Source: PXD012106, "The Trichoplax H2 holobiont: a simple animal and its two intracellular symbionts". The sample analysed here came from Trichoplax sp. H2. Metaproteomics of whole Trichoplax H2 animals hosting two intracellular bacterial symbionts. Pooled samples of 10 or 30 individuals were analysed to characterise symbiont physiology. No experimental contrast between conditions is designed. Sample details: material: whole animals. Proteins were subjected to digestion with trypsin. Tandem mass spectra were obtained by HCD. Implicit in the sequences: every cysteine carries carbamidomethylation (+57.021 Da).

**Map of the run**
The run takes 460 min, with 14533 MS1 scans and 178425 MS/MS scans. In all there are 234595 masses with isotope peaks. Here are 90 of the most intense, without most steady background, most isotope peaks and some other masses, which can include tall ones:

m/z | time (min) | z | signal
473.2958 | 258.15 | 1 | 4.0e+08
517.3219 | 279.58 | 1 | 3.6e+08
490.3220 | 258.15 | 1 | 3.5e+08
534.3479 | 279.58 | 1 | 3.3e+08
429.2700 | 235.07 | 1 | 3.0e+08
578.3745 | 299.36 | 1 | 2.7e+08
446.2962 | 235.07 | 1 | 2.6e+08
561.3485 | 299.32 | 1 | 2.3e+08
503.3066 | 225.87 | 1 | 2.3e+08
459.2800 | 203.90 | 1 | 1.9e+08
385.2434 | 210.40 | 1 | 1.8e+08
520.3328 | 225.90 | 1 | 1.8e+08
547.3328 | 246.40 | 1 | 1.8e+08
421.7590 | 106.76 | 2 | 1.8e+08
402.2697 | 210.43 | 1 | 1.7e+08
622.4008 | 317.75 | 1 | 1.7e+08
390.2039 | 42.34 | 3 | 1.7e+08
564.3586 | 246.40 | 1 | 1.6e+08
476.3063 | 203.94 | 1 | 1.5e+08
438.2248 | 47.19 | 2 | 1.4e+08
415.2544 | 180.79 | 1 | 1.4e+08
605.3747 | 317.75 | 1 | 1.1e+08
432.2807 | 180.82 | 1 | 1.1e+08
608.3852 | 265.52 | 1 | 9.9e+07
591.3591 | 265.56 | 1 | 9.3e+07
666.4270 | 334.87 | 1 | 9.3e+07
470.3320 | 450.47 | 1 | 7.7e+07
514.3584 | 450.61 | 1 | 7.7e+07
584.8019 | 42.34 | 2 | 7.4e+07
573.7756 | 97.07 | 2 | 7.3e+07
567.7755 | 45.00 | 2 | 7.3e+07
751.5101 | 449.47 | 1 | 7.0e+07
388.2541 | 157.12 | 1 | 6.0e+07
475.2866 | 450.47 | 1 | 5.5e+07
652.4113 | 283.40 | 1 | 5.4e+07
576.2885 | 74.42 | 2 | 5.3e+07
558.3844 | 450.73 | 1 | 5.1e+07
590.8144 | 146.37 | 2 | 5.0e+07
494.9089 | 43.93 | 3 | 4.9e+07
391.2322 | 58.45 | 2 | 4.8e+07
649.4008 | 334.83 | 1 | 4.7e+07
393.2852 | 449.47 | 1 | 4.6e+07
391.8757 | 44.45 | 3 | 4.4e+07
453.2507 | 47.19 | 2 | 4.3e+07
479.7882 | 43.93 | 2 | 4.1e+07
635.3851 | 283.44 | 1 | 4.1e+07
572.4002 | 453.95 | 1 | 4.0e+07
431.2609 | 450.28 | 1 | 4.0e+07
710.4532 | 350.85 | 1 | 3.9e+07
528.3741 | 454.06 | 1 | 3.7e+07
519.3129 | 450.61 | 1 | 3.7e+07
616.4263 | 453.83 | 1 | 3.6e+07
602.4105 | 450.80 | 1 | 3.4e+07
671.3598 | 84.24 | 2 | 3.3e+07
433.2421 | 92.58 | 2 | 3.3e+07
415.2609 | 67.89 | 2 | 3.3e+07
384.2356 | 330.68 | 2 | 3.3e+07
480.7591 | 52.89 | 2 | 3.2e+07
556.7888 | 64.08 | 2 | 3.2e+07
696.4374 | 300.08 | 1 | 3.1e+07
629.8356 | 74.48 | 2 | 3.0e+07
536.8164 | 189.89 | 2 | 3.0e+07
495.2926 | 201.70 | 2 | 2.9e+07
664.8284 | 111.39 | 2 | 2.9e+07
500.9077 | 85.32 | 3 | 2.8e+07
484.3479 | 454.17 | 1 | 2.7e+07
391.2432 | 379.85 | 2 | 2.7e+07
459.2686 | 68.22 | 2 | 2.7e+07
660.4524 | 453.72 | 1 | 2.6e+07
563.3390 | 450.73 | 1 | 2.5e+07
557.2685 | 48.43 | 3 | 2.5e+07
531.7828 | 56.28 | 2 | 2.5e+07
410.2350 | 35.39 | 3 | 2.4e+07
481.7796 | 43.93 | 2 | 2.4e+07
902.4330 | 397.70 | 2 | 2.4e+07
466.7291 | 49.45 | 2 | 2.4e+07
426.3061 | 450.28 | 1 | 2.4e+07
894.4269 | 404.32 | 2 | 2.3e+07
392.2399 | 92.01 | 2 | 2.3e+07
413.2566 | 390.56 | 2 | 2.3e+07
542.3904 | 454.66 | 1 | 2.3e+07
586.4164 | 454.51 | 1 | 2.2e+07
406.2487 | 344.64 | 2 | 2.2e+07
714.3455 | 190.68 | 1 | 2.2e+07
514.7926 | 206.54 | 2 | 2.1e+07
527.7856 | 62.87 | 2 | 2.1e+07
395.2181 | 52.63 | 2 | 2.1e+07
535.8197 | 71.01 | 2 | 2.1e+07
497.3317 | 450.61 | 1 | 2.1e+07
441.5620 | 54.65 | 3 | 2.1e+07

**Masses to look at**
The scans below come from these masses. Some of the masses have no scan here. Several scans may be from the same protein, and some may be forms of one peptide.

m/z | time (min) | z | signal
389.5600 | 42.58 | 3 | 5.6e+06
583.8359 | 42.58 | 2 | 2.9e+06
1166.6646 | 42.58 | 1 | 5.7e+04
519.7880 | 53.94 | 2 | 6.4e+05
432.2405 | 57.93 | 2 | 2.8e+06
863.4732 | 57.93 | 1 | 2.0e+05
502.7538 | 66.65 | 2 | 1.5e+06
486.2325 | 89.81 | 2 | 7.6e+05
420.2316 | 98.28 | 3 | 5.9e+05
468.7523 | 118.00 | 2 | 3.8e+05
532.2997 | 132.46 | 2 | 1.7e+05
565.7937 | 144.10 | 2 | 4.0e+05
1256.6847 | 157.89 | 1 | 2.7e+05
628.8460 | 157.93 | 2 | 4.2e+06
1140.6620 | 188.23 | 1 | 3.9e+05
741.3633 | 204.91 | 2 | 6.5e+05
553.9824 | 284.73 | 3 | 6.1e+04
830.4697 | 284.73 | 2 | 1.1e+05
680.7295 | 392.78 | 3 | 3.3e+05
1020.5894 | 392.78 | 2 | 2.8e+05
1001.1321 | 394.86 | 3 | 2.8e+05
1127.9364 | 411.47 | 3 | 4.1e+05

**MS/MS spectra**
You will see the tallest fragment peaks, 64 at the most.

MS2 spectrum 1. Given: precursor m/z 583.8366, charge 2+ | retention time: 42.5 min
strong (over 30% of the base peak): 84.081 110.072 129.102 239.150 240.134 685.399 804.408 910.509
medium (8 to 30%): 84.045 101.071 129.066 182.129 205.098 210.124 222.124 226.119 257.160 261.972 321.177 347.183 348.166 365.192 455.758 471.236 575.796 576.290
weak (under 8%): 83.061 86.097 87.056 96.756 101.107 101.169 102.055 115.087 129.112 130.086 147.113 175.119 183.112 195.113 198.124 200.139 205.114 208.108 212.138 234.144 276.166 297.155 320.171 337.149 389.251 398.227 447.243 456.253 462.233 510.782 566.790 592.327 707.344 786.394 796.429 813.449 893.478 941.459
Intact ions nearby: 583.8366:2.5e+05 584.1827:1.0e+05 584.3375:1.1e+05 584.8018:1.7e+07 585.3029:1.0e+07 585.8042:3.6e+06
Ions assigned:
84.045,immonium Q-NH3
84.081,immonium K-NH3
86.097,immonium L/I
101.071,immonium Q
101.107,a1
129.112,immonium R
175.119,y1
239.150,b2-H2O
240.134,b2-NH3
257.160,b2
276.166,y2
297.155,internal-QPA
389.251,y3
398.227,y7-H2O++
447.243,y8-NH3++
455.758,y8++
510.782,y9-H2O++
685.399,y6
796.429,y7-NH3
813.449,y7
893.478,y8-NH3
910.509,y8
Possible sequences:
  KQPQPAQITR, confident, 99%
From: Peptidase M16 N-terminal domain-containing protein (TRIADDRAFT_53663, B3RPU3, Trichoplax adhaerens)
Probable co-eluting peptide: QVHPDTGISSK, 2+, precursor 584.80. Ions: y1 147.113, y2 234.144, y3 321.177, b3 365.192, y6 592.327, y8 804.408

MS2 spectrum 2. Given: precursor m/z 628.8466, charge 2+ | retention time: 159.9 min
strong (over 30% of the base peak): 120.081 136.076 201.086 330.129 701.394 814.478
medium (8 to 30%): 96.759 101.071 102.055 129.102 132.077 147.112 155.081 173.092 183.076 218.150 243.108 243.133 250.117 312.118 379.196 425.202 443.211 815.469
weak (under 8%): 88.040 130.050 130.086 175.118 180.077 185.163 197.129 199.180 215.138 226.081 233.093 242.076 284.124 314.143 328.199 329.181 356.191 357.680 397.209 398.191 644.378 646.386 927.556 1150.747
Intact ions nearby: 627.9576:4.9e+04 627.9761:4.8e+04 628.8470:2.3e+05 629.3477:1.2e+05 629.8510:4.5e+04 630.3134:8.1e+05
Ions assigned:
101.071,immonium Q
102.055,a1
129.102,y1-H2O
130.086,y1-NH3
147.112,y1
173.092,a2
183.076,b2-H2O
201.086,b2
215.138,internal-EL-CO
218.150,y2
243.108,internal-GAN
243.133,internal-EL
312.118,b3-H2O
328.199,y3-H2O
329.181,y3-NH3
330.129,b3
356.191,internal-NLQ
425.202,b4-H2O
443.211,b4
644.378,y6
701.394,y7
814.478,y8
927.556,y9
Possible sequences:
  EAELLGANLQAK, confident, 99%
From: Peptidase M16 N-terminal domain-containing protein (TRIADDRAFT_53663, B3RPU3, Trichoplax adhaerens)

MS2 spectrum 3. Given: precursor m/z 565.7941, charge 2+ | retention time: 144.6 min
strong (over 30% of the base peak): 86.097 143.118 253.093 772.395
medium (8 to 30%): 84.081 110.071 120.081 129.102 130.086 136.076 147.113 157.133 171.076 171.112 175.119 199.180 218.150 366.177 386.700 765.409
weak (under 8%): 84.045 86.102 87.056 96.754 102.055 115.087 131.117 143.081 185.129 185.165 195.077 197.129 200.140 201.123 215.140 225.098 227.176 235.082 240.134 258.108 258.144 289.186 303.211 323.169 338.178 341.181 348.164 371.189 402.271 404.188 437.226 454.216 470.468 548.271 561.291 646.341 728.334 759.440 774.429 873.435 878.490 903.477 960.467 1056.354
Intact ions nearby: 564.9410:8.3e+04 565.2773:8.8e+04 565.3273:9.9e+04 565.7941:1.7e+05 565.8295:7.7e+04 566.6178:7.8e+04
Ions assigned:
84.081,immonium K-NH3
86.097,immonium L/I
110.071,immonium H
115.087,internal-AA-CO
120.081,immonium F
129.102,y1-H2O
130.086,y1-NH3
143.081,internal-AA
147.113,y1
157.133,internal-LA-CO
185.129,internal-LA
200.140,y2-H2O
201.123,y2-NH3
218.150,y2
225.098,a2
235.082,b2-H2O
253.093,b2
289.186,y3
338.178,a3
348.164,b3-H2O
366.177,b3
371.189,internal-DLAA
402.271,y4
765.409,y7
878.490,y8
Possible sequences:
  DHLFTDLAAK, confident, 99%
From: Peptidase M16 N-terminal domain-containing protein (TRIADDRAFT_53663, B3RPU3, Trichoplax adhaerens)

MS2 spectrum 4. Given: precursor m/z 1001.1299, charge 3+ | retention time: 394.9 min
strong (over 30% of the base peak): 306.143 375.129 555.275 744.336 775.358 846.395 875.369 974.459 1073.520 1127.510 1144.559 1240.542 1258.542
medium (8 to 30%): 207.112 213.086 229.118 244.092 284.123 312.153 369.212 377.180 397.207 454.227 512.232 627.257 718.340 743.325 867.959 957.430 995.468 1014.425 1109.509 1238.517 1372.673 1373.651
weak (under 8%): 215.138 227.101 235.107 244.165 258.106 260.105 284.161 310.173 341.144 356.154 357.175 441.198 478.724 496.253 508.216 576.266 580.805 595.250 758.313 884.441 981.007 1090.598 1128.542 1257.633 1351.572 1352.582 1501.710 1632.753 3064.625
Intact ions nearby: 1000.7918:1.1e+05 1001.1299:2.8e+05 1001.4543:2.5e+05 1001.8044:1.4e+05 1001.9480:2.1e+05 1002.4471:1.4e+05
Ions assigned:
207.112,a2
229.118,internal-DL
235.107,b2
244.092,internal-EN
260.105,internal-MQ
306.143,b3
310.173,y2
341.144,internal-ENP
357.175,internal-QDL
369.212,internal-PASI
375.129,internal-MQD
377.180,b4
397.207,y3
454.227,y4
478.724,y9-H2O++
508.216,b5
555.275,y5
595.250,b6
718.340,y6
758.313,b7
775.358,y7
846.395,y8
957.430,y9-NH3
974.459,y9
1073.520,y10
1144.559,y11
1238.517,b12-H2O
1257.633,y12
1352.582,b13-NH3
1372.673,y13
Possible sequences:
  AYAAMSYENPASIMQDLAVQAGYTGSYK as its M+1 isotope, possible, 60%
  AYAAMSYENPASIMQ(deam)DLAVQAGYTGSYK, unlikely, 35%
A deamidated peptide is hard to tell from a heavier isotope of the unmodified one.
From: Peptidase M16 N-terminal domain-containing protein (TRIADDRAFT_53663, B3RPU3, Trichoplax adhaerens)

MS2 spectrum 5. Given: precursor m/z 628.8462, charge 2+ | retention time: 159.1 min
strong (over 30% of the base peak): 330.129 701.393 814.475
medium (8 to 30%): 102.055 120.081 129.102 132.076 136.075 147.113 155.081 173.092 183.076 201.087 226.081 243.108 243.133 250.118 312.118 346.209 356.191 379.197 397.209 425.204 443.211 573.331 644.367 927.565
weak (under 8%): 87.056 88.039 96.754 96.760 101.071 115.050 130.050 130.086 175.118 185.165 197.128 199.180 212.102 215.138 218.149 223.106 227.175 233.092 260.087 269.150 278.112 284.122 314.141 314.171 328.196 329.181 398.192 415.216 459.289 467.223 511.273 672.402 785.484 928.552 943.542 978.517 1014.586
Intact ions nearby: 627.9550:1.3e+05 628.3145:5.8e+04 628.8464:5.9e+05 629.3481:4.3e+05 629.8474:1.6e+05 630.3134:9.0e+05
The same precursor as scan 2. Shared peaks include that scan's b3, b4, y1, y2, y6, y7, y8 and y9.
Ions assigned:
87.056,immonium N
101.071,immonium Q
102.055,a1
129.102,y1-H2O
130.086,y1-NH3
147.113,y1
173.092,a2
183.076,b2-H2O
199.180,internal-LL-CO
201.087,b2
215.138,internal-EL-CO
218.149,y2
227.175,internal-LL
243.108,internal-GAN
243.133,internal-EL
312.118,b3-H2O
314.171,y6-NH3++
328.196,y3-H2O
329.181,y3-NH3
330.129,b3
346.209,y3
356.191,internal-NLQ
415.216,a4
425.204,b4-H2O
443.211,b4
459.289,y4
573.331,y5
644.367,y6
701.393,y7
814.475,y8
927.565,y9
Possible sequences:
  EAELLGANLQAK, confident, 99%
From: Peptidase M16 N-terminal domain-containing protein (TRIADDRAFT_53663, B3RPU3, Trichoplax adhaerens)

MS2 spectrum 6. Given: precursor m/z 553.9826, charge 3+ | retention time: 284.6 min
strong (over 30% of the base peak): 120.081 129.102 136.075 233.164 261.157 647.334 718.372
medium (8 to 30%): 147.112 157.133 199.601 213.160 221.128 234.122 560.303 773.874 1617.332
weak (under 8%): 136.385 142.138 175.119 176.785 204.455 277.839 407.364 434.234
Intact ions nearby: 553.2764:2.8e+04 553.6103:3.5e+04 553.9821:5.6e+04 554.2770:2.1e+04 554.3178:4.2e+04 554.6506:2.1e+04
Ions assigned:
120.081,immonium F
129.102,y1-H2O
147.112,y1
213.160,internal-LV
233.164,a2
261.157,b2
560.303,y5
647.334,y6
718.372,y7
Possible sequences:
  LFSAPLTLVASGNIEK, probable, 90%
From: Peptidase M16 N-terminal domain-containing protein (TRIADDRAFT_53663, B3RPU3, Trichoplax adhaerens)

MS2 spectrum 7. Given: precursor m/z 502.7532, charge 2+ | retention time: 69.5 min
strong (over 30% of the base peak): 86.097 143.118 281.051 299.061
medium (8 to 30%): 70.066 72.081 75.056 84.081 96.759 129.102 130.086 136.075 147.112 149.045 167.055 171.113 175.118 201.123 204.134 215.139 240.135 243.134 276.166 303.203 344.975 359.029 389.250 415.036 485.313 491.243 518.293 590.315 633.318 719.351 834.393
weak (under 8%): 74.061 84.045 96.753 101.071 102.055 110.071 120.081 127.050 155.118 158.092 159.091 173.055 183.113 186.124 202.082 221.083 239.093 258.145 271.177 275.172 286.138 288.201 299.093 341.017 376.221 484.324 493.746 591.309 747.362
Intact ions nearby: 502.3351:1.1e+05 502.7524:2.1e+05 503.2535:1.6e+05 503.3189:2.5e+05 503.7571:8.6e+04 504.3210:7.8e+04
Ions assigned:
74.061,immonium T
84.045,immonium E-H2O
86.097,immonium L/I
102.055,immonium E
143.118,a2
158.092,y1-NH3
171.113,b2
175.118,y1
183.113,internal-IS-H2O
201.123,internal-IS
202.082,internal-SN
215.139,internal-LT
240.135,b3-H2O
243.134,internal-EL
258.145,b3
276.166,y2
389.250,y3
493.746,precursor-H2O++
518.293,y4
633.318,y5
747.362,y6
834.393,y7
Possible sequences:
  GISNDELTR, confident, 99%
From: Peptidase M16 N-terminal domain-containing protein (TRIADDRAFT_53663, B3RPU3, Trichoplax adhaerens)

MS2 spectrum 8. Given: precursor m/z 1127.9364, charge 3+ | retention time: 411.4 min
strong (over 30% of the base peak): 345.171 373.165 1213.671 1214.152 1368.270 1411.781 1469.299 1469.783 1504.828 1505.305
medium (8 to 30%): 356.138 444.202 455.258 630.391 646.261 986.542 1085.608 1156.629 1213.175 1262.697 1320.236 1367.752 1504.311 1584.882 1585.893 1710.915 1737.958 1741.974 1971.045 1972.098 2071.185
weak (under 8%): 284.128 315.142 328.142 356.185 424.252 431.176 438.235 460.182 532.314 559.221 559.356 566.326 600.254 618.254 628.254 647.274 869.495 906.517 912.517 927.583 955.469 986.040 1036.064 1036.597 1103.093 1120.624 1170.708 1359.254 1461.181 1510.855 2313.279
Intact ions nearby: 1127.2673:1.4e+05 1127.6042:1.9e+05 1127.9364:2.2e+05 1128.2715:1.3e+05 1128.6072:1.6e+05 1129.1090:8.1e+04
Ions assigned:
345.171,a2
373.165,b2
424.252,internal-PLVN
444.202,b3
460.182,internal-WADS
559.221,b4
559.356,y5
566.326,internal-PLVNAA
628.254,b5-H2O
630.391,y6
646.261,b5
927.583,y9
955.469,b8
986.040,y19++
986.542,y19++ M+1
1120.624,y22++
1170.708,y11
1213.175,y24++
1213.671,y24++ M+1
1262.697,y25++
1359.254,y27-NH3++
1367.752,y27++
1504.311,y30++
1510.855,y14-NH3
1584.882,y15
1585.893,y15 M+1
1971.045,y19
Possible sequences:
  WWADSPLVNAAVVTEGVGLEDKDILAAGLLTR as its M+2 isotope, probable, 90%
From: Peptidase M16 N-terminal domain-containing protein (TRIADDRAFT_53663, B3RPU3, Trichoplax adhaerens)

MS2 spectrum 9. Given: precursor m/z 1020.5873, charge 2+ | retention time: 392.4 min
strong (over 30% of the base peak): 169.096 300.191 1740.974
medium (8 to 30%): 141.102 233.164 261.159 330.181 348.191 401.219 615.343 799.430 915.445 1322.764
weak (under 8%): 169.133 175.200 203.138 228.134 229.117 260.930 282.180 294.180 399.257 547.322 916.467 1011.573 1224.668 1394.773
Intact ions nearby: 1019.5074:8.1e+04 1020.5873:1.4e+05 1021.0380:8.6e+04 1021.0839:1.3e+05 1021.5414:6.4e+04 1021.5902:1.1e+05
Ions assigned:
141.102,internal-AP-CO
169.096,internal-AP
203.138,y2
228.134,internal-NI
233.164,a2
261.159,b2
282.180,y3-H2O
300.191,y3
330.181,b3-H2O
348.191,b3
399.257,y4
401.219,b4-H2O
1011.573,precursor-H2O++
1394.773,y14-NH3
1740.974,b17
Possible sequences:
  LFSAPLTLVASGNIEKVPAL, probable, 90%
From: Peptidase M16 N-terminal domain-containing protein (TRIADDRAFT_53663, B3RPU3, Trichoplax adhaerens)

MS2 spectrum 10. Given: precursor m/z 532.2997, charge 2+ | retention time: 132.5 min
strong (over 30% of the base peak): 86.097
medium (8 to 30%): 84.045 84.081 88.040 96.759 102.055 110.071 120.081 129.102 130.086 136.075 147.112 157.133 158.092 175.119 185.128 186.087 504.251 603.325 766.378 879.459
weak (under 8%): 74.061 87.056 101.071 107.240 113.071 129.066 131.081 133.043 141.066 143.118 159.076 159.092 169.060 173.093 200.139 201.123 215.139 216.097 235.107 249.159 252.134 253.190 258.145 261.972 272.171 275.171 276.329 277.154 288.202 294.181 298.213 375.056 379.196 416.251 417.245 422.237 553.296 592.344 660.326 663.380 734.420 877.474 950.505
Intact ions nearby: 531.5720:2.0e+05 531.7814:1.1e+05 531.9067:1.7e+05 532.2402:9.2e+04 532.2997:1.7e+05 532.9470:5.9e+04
Ions assigned:
86.097,immonium L/I
87.056,immonium N
101.071,internal-AG-CO
129.066,internal-AG
136.075,immonium Y
157.133,a2
158.092,y1-NH3
175.119,y1
185.128,b2
186.087,internal-NA
216.097,internal-AGS
249.159,internal-LY-CO
277.154,internal-LY
298.213,b3
504.251,y5
603.325,y6
766.378,y7
879.459,y8
950.505,y9
Possible sequences:
  IALYVNAGSR, confident, 99%
From: Peptidase M16 N-terminal domain-containing protein (TRIADDRAFT_53663, B3RPU3, Trichoplax adhaerens)

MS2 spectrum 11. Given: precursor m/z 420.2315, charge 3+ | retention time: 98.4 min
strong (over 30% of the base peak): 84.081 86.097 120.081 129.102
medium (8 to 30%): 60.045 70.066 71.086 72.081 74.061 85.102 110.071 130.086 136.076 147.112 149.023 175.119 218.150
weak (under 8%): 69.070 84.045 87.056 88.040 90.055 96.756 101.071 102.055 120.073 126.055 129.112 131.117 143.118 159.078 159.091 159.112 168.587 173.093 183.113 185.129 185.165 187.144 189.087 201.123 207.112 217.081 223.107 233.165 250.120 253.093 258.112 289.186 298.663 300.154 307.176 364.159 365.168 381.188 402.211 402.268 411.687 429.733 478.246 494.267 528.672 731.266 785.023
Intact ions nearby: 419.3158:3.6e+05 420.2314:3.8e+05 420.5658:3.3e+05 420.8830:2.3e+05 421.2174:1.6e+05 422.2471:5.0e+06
Compared with scan 3, the neutral mass is about 128.10 Da heavier. The peaks in common include that scan's y1, y2, y3 and y4. Shifted by that mass: scan 3's b2 to 381.188 (b3 here), b3 to 494.267 (b4 here).
Ions assigned:
74.061,y1++
84.081,immonium K-NH3
86.097,immonium L/I
88.040,immonium D
110.071,immonium H
120.081,immonium F
129.102,y1-H2O
130.086,y1-NH3
147.112,y1
185.129,internal-LA
189.087,internal-TD-CO
201.123,y2-NH3
217.081,internal-TD
218.150,y2
253.093,internal-DH
289.186,y3
300.154,internal-DLA
364.159,b3-NH3
381.188,b3
402.268,y4
494.267,b4
Possible sequences:
  KDHLFTDLAAK, confident, 99%
From: Peptidase M16 N-terminal domain-containing protein (TRIADDRAFT_53663, B3RPU3, Trichoplax adhaerens)

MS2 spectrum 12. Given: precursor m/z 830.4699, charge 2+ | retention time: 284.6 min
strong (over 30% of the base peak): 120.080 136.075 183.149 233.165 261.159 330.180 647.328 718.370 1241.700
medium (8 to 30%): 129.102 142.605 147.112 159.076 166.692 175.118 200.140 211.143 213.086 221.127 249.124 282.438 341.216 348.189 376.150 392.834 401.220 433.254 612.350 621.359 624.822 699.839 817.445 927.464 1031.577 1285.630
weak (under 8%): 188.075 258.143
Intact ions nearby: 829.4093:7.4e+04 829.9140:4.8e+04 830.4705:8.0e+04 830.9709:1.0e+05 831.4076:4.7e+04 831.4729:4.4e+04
The same neutral mass as scan 6, in a different charge state and at about the same time. Recurring here: scan 6's b2, y1, y6 and y7.
Ions assigned:
120.080,immonium F
129.102,y1-H2O
147.112,y1
159.076,internal-SA
183.149,internal-PL-CO
211.143,internal-PL
233.165,a2
258.143,y2-H2O
261.159,b2
330.180,b3-H2O
348.189,b3
401.220,b4-H2O
612.350,y12-H2O++
621.359,y12++
647.328,y6
718.370,y7
817.445,y8
1031.577,y10
1241.700,y12
Possible sequences:
  LFSAPLTLVASGNIEK, confident, 99%
From: Peptidase M16 N-terminal domain-containing protein (TRIADDRAFT_53663, B3RPU3, Trichoplax adhaerens)

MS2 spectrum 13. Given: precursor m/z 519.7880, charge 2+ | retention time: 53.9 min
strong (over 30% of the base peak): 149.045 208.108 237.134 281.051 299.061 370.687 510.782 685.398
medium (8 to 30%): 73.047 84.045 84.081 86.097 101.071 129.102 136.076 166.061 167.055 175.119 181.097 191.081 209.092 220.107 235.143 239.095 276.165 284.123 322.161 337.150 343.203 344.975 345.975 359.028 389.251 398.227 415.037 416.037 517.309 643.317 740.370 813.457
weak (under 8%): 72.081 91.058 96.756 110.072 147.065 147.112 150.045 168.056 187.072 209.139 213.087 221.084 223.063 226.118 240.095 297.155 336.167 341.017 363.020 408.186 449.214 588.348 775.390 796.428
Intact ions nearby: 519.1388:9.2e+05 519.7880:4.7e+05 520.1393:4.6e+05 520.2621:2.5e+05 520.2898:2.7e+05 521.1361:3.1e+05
Compared with scan 1, the neutral mass is about 128.10 Da lighter. Recurring here: scan 1's y1, y2, y3, y6 and y7.
Ions assigned:
84.045,immonium Q-NH3
86.097,immonium L/I
101.071,a1
175.119,y1
208.108,b2-H2O
209.092,b2-NH3
226.118,b2
276.165,y2
297.155,internal-QPA
336.167,b3-H2O
337.150,b3-NH3
343.203,y6++
389.251,y3
398.227,y7-H2O++
510.782,precursor-H2O++
517.309,y4
588.348,y5
685.398,y6
796.428,y7-NH3
813.457,y7
Possible sequences:
  QPQPAQITR, confident, 99%
From: Peptidase M16 N-terminal domain-containing protein (TRIADDRAFT_53663, B3RPU3, Trichoplax adhaerens)

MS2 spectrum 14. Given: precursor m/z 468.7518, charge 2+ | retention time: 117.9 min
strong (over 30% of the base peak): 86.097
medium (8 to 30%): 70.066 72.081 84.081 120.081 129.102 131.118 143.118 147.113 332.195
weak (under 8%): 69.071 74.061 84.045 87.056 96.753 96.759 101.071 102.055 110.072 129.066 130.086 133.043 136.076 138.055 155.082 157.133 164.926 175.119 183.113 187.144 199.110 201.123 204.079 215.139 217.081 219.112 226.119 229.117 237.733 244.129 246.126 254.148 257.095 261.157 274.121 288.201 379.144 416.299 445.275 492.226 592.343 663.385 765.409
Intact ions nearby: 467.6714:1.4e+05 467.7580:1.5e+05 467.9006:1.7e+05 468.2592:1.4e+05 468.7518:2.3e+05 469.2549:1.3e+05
Ions assigned:
84.081,immonium K-NH3
86.097,immonium L/I
87.056,immonium N
120.081,immonium F
129.102,y1-H2O
130.086,y1-NH3
133.043,immonium C(cam)
147.113,y1
219.112,internal-AF
244.129,y2-NH3
246.126,a2
261.157,y2
274.121,b2
332.195,y3
379.144,internal-CAF
445.275,y4
492.226,b4
592.343,y5
663.385,y6
Possible sequences:
  ICAFLANK, confident, 99%
From: Peptidase M16 N-terminal domain-containing protein (TRIADDRAFT_53663, B3RPU3, Trichoplax adhaerens)

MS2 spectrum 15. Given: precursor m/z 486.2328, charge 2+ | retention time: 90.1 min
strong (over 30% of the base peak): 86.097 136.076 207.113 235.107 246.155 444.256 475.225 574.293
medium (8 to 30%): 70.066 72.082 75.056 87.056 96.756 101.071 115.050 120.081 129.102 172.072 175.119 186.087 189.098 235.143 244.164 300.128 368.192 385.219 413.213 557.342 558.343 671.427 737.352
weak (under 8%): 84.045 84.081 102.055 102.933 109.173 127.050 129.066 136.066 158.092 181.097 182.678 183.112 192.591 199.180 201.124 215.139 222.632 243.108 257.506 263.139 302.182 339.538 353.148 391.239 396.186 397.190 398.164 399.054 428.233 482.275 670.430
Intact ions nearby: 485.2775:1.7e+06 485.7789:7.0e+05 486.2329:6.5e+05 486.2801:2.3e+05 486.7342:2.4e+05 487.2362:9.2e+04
Ions assigned:
72.082,immonium V
120.081,immonium F
136.076,immonium Y
158.092,y1-NH3
175.119,y1
207.113,a2
235.107,b2
235.143,internal-YV-CO
246.155,y2
263.139,internal-YV
475.225,y5
574.293,y6
737.352,y7
Possible sequences:
  SFYVGGDAR, confident, 99%
From: Peptidase M16 N-terminal domain-containing protein (TRIADDRAFT_53663, B3RPU3, Trichoplax adhaerens)
Probable co-eluting peptide: GGGQIIPTAR, 2+, precursor 485.28. Ions: b2 115.050, b3 172.072, b4 300.128, b5 413.213, y4 444.256, y5 557.342

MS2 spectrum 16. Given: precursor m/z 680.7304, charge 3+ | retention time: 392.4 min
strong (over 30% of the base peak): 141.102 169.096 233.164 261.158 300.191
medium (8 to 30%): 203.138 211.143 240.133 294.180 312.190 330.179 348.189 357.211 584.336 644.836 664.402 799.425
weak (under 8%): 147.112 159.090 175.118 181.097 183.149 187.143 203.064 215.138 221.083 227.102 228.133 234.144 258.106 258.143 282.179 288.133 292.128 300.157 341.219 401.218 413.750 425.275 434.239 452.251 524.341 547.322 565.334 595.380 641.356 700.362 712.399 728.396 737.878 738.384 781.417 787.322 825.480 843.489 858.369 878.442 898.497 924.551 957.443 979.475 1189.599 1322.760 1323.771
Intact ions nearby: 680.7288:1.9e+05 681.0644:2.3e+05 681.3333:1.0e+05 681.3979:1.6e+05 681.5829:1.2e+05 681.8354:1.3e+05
Same neutral mass as scan 9, in a different charge state and at about the same time. Shared peaks include scan 9's b2, b3, y2 and y3.
Ions assigned:
203.138,y2
233.164,a2
240.133,internal-VAS-H2O
258.143,internal-VAS
261.158,b2
282.179,y3-H2O
294.180,internal-PLT-H2O
300.191,y3
312.190,internal-PLT
330.179,b3-H2O
348.189,b3
357.211,internal-EKV
401.218,b4-H2O
425.275,internal-PLTL
524.341,internal-PLTLV
595.380,internal-PLTLVA
712.399,b7-H2O
825.480,b8-H2O
843.489,b8
924.551,b9-H2O
Possible sequences:
  LFSAPLTLVASGNIEKVPAL, probable, 90%
From: Peptidase M16 N-terminal domain-containing protein (TRIADDRAFT_53663, B3RPU3, Trichoplax adhaerens)

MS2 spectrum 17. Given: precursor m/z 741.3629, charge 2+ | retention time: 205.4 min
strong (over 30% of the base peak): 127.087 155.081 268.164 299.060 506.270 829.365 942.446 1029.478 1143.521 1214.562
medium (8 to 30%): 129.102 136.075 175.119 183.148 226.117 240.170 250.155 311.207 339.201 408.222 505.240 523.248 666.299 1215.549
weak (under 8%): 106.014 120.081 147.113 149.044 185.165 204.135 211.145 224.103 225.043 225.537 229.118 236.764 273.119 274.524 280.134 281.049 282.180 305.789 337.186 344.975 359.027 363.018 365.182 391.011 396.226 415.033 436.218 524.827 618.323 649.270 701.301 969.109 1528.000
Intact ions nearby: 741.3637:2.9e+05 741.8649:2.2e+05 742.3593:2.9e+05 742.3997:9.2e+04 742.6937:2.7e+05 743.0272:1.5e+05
Ions assigned:
120.081,immonium F
127.087,a2
136.075,immonium Y
155.081,b2
175.119,y1
183.148,internal-PL-CO
211.145,internal-PL
240.170,a3
250.155,b3-H2O
268.164,b3
273.119,internal-ANS
282.180,internal-PLA
311.207,a4
339.201,b4
396.226,internal-PLAN
436.218,b5-NH3
506.270,y4
523.248,b6-NH3
649.270,y5-NH3
666.299,y5
829.365,y6
942.446,y7
1029.478,y8
1143.521,y9
1214.562,y10
Possible sequences:
  GPLANSIYCPSFR, confident, 99%
From: Peptidase M16 N-terminal domain-containing protein (TRIADDRAFT_53663, B3RPU3, Trichoplax adhaerens)

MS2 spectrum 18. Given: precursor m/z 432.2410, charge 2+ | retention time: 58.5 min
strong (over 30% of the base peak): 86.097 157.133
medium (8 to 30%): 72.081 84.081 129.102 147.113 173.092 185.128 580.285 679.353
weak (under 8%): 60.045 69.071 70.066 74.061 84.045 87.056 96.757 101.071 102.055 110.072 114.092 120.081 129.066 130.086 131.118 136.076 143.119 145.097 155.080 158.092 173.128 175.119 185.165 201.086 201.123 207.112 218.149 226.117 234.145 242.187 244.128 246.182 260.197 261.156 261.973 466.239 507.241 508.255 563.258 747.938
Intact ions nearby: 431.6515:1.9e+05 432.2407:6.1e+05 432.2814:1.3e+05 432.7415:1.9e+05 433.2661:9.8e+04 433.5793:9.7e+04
Ions assigned:
72.081,immonium V
84.045,immonium Q-NH3
86.097,immonium L/I
87.056,immonium N
101.071,immonium Q
136.076,immonium Y
157.133,a2
158.092,y1-NH3
175.119,y1
185.128,b2
466.239,y3
563.258,y4-NH3
580.285,y4
679.353,y5
Possible sequences:
  AIVNQYR, probable, 90%
From: Peptidase M16 N-terminal domain-containing protein (TRIADDRAFT_53663, B3RPU3, Trichoplax adhaerens)

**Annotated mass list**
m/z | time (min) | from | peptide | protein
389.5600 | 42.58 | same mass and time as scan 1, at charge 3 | KQPQPAQITR | Peptidase M16 N-terminal domain-containing protein (B3RPU3)
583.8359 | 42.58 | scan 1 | KQPQPAQITR | Peptidase M16 N-terminal domain-containing protein (B3RPU3)
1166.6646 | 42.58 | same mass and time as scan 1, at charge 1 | KQPQPAQITR | Peptidase M16 N-terminal domain-containing protein (B3RPU3)
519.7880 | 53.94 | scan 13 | QPQPAQITR | Peptidase M16 N-terminal domain-containing protein (B3RPU3)
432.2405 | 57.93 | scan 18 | AIVNQYR | Peptidase M16 N-terminal domain-containing protein (B3RPU3)
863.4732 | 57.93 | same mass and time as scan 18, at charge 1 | AIVNQYR | Peptidase M16 N-terminal domain-containing protein (B3RPU3)
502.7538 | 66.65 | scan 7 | GISNDELTR | Peptidase M16 N-terminal domain-containing protein (B3RPU3)
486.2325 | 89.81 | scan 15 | SFYVGGDAR | Peptidase M16 N-terminal domain-containing protein (B3RPU3)
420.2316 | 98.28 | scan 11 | KDHLFTDLAAK | Peptidase M16 N-terminal domain-containing protein (B3RPU3)
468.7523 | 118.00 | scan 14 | ICAFLANK | Peptidase M16 N-terminal domain-containing protein (B3RPU3)
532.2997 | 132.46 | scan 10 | IALYVNAGSR | Peptidase M16 N-terminal domain-containing protein (B3RPU3)
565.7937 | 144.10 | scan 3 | DHLFTDLAAK | Peptidase M16 N-terminal domain-containing protein (B3RPU3)
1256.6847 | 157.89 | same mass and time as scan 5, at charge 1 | EAELLGANLQAK | Peptidase M16 N-terminal domain-containing protein (B3RPU3)
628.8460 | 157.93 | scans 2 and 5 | EAELLGANLQAK | Peptidase M16 N-terminal domain-containing protein (B3RPU3)
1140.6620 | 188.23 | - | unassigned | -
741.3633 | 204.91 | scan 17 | GPLANSIYCPSFR | Peptidase M16 N-terminal domain-containing protein (B3RPU3)
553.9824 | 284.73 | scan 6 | LFSAPLTLVASGNIEK | Peptidase M16 N-terminal domain-containing protein (B3RPU3)
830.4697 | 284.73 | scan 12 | LFSAPLTLVASGNIEK | Peptidase M16 N-terminal domain-containing protein (B3RPU3)
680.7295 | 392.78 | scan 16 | LFSAPLTLVASGNIEKVPAL | Peptidase M16 N-terminal domain-containing protein (B3RPU3)
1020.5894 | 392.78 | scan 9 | LFSAPLTLVASGNIEKVPAL | Peptidase M16 N-terminal domain-containing protein (B3RPU3)
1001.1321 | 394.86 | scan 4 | AYAAMSYENPASIMQDLAVQAGYTGSYK as its M+1 isotope (uncertain) | Peptidase M16 N-terminal domain-containing protein (B3RPU3)
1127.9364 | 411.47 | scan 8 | WWADSPLVNAAVVTEGVGLEDKDILAAGLLTR as its M+2 isotope | Peptidase M16 N-terminal domain-containing protein (B3RPU3)

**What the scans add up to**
- Scans 1, 2, 3, 4, 5, 6, 7, 8, 9, 10, 11, 12, 13, 14, 15, 16, 17 and 18: 15 peptides of Peptidase M16 N-terminal domain-containing protein (TRIADDRAFT_53663, B3RPU3, Trichoplax adhaerens). These scans cover residues 102-111, 130-139, 154-161, 171-182, 224-234, 287-299, 355-395, 458-464, 470-478, 485-512 and 536-555 of its 555 residues.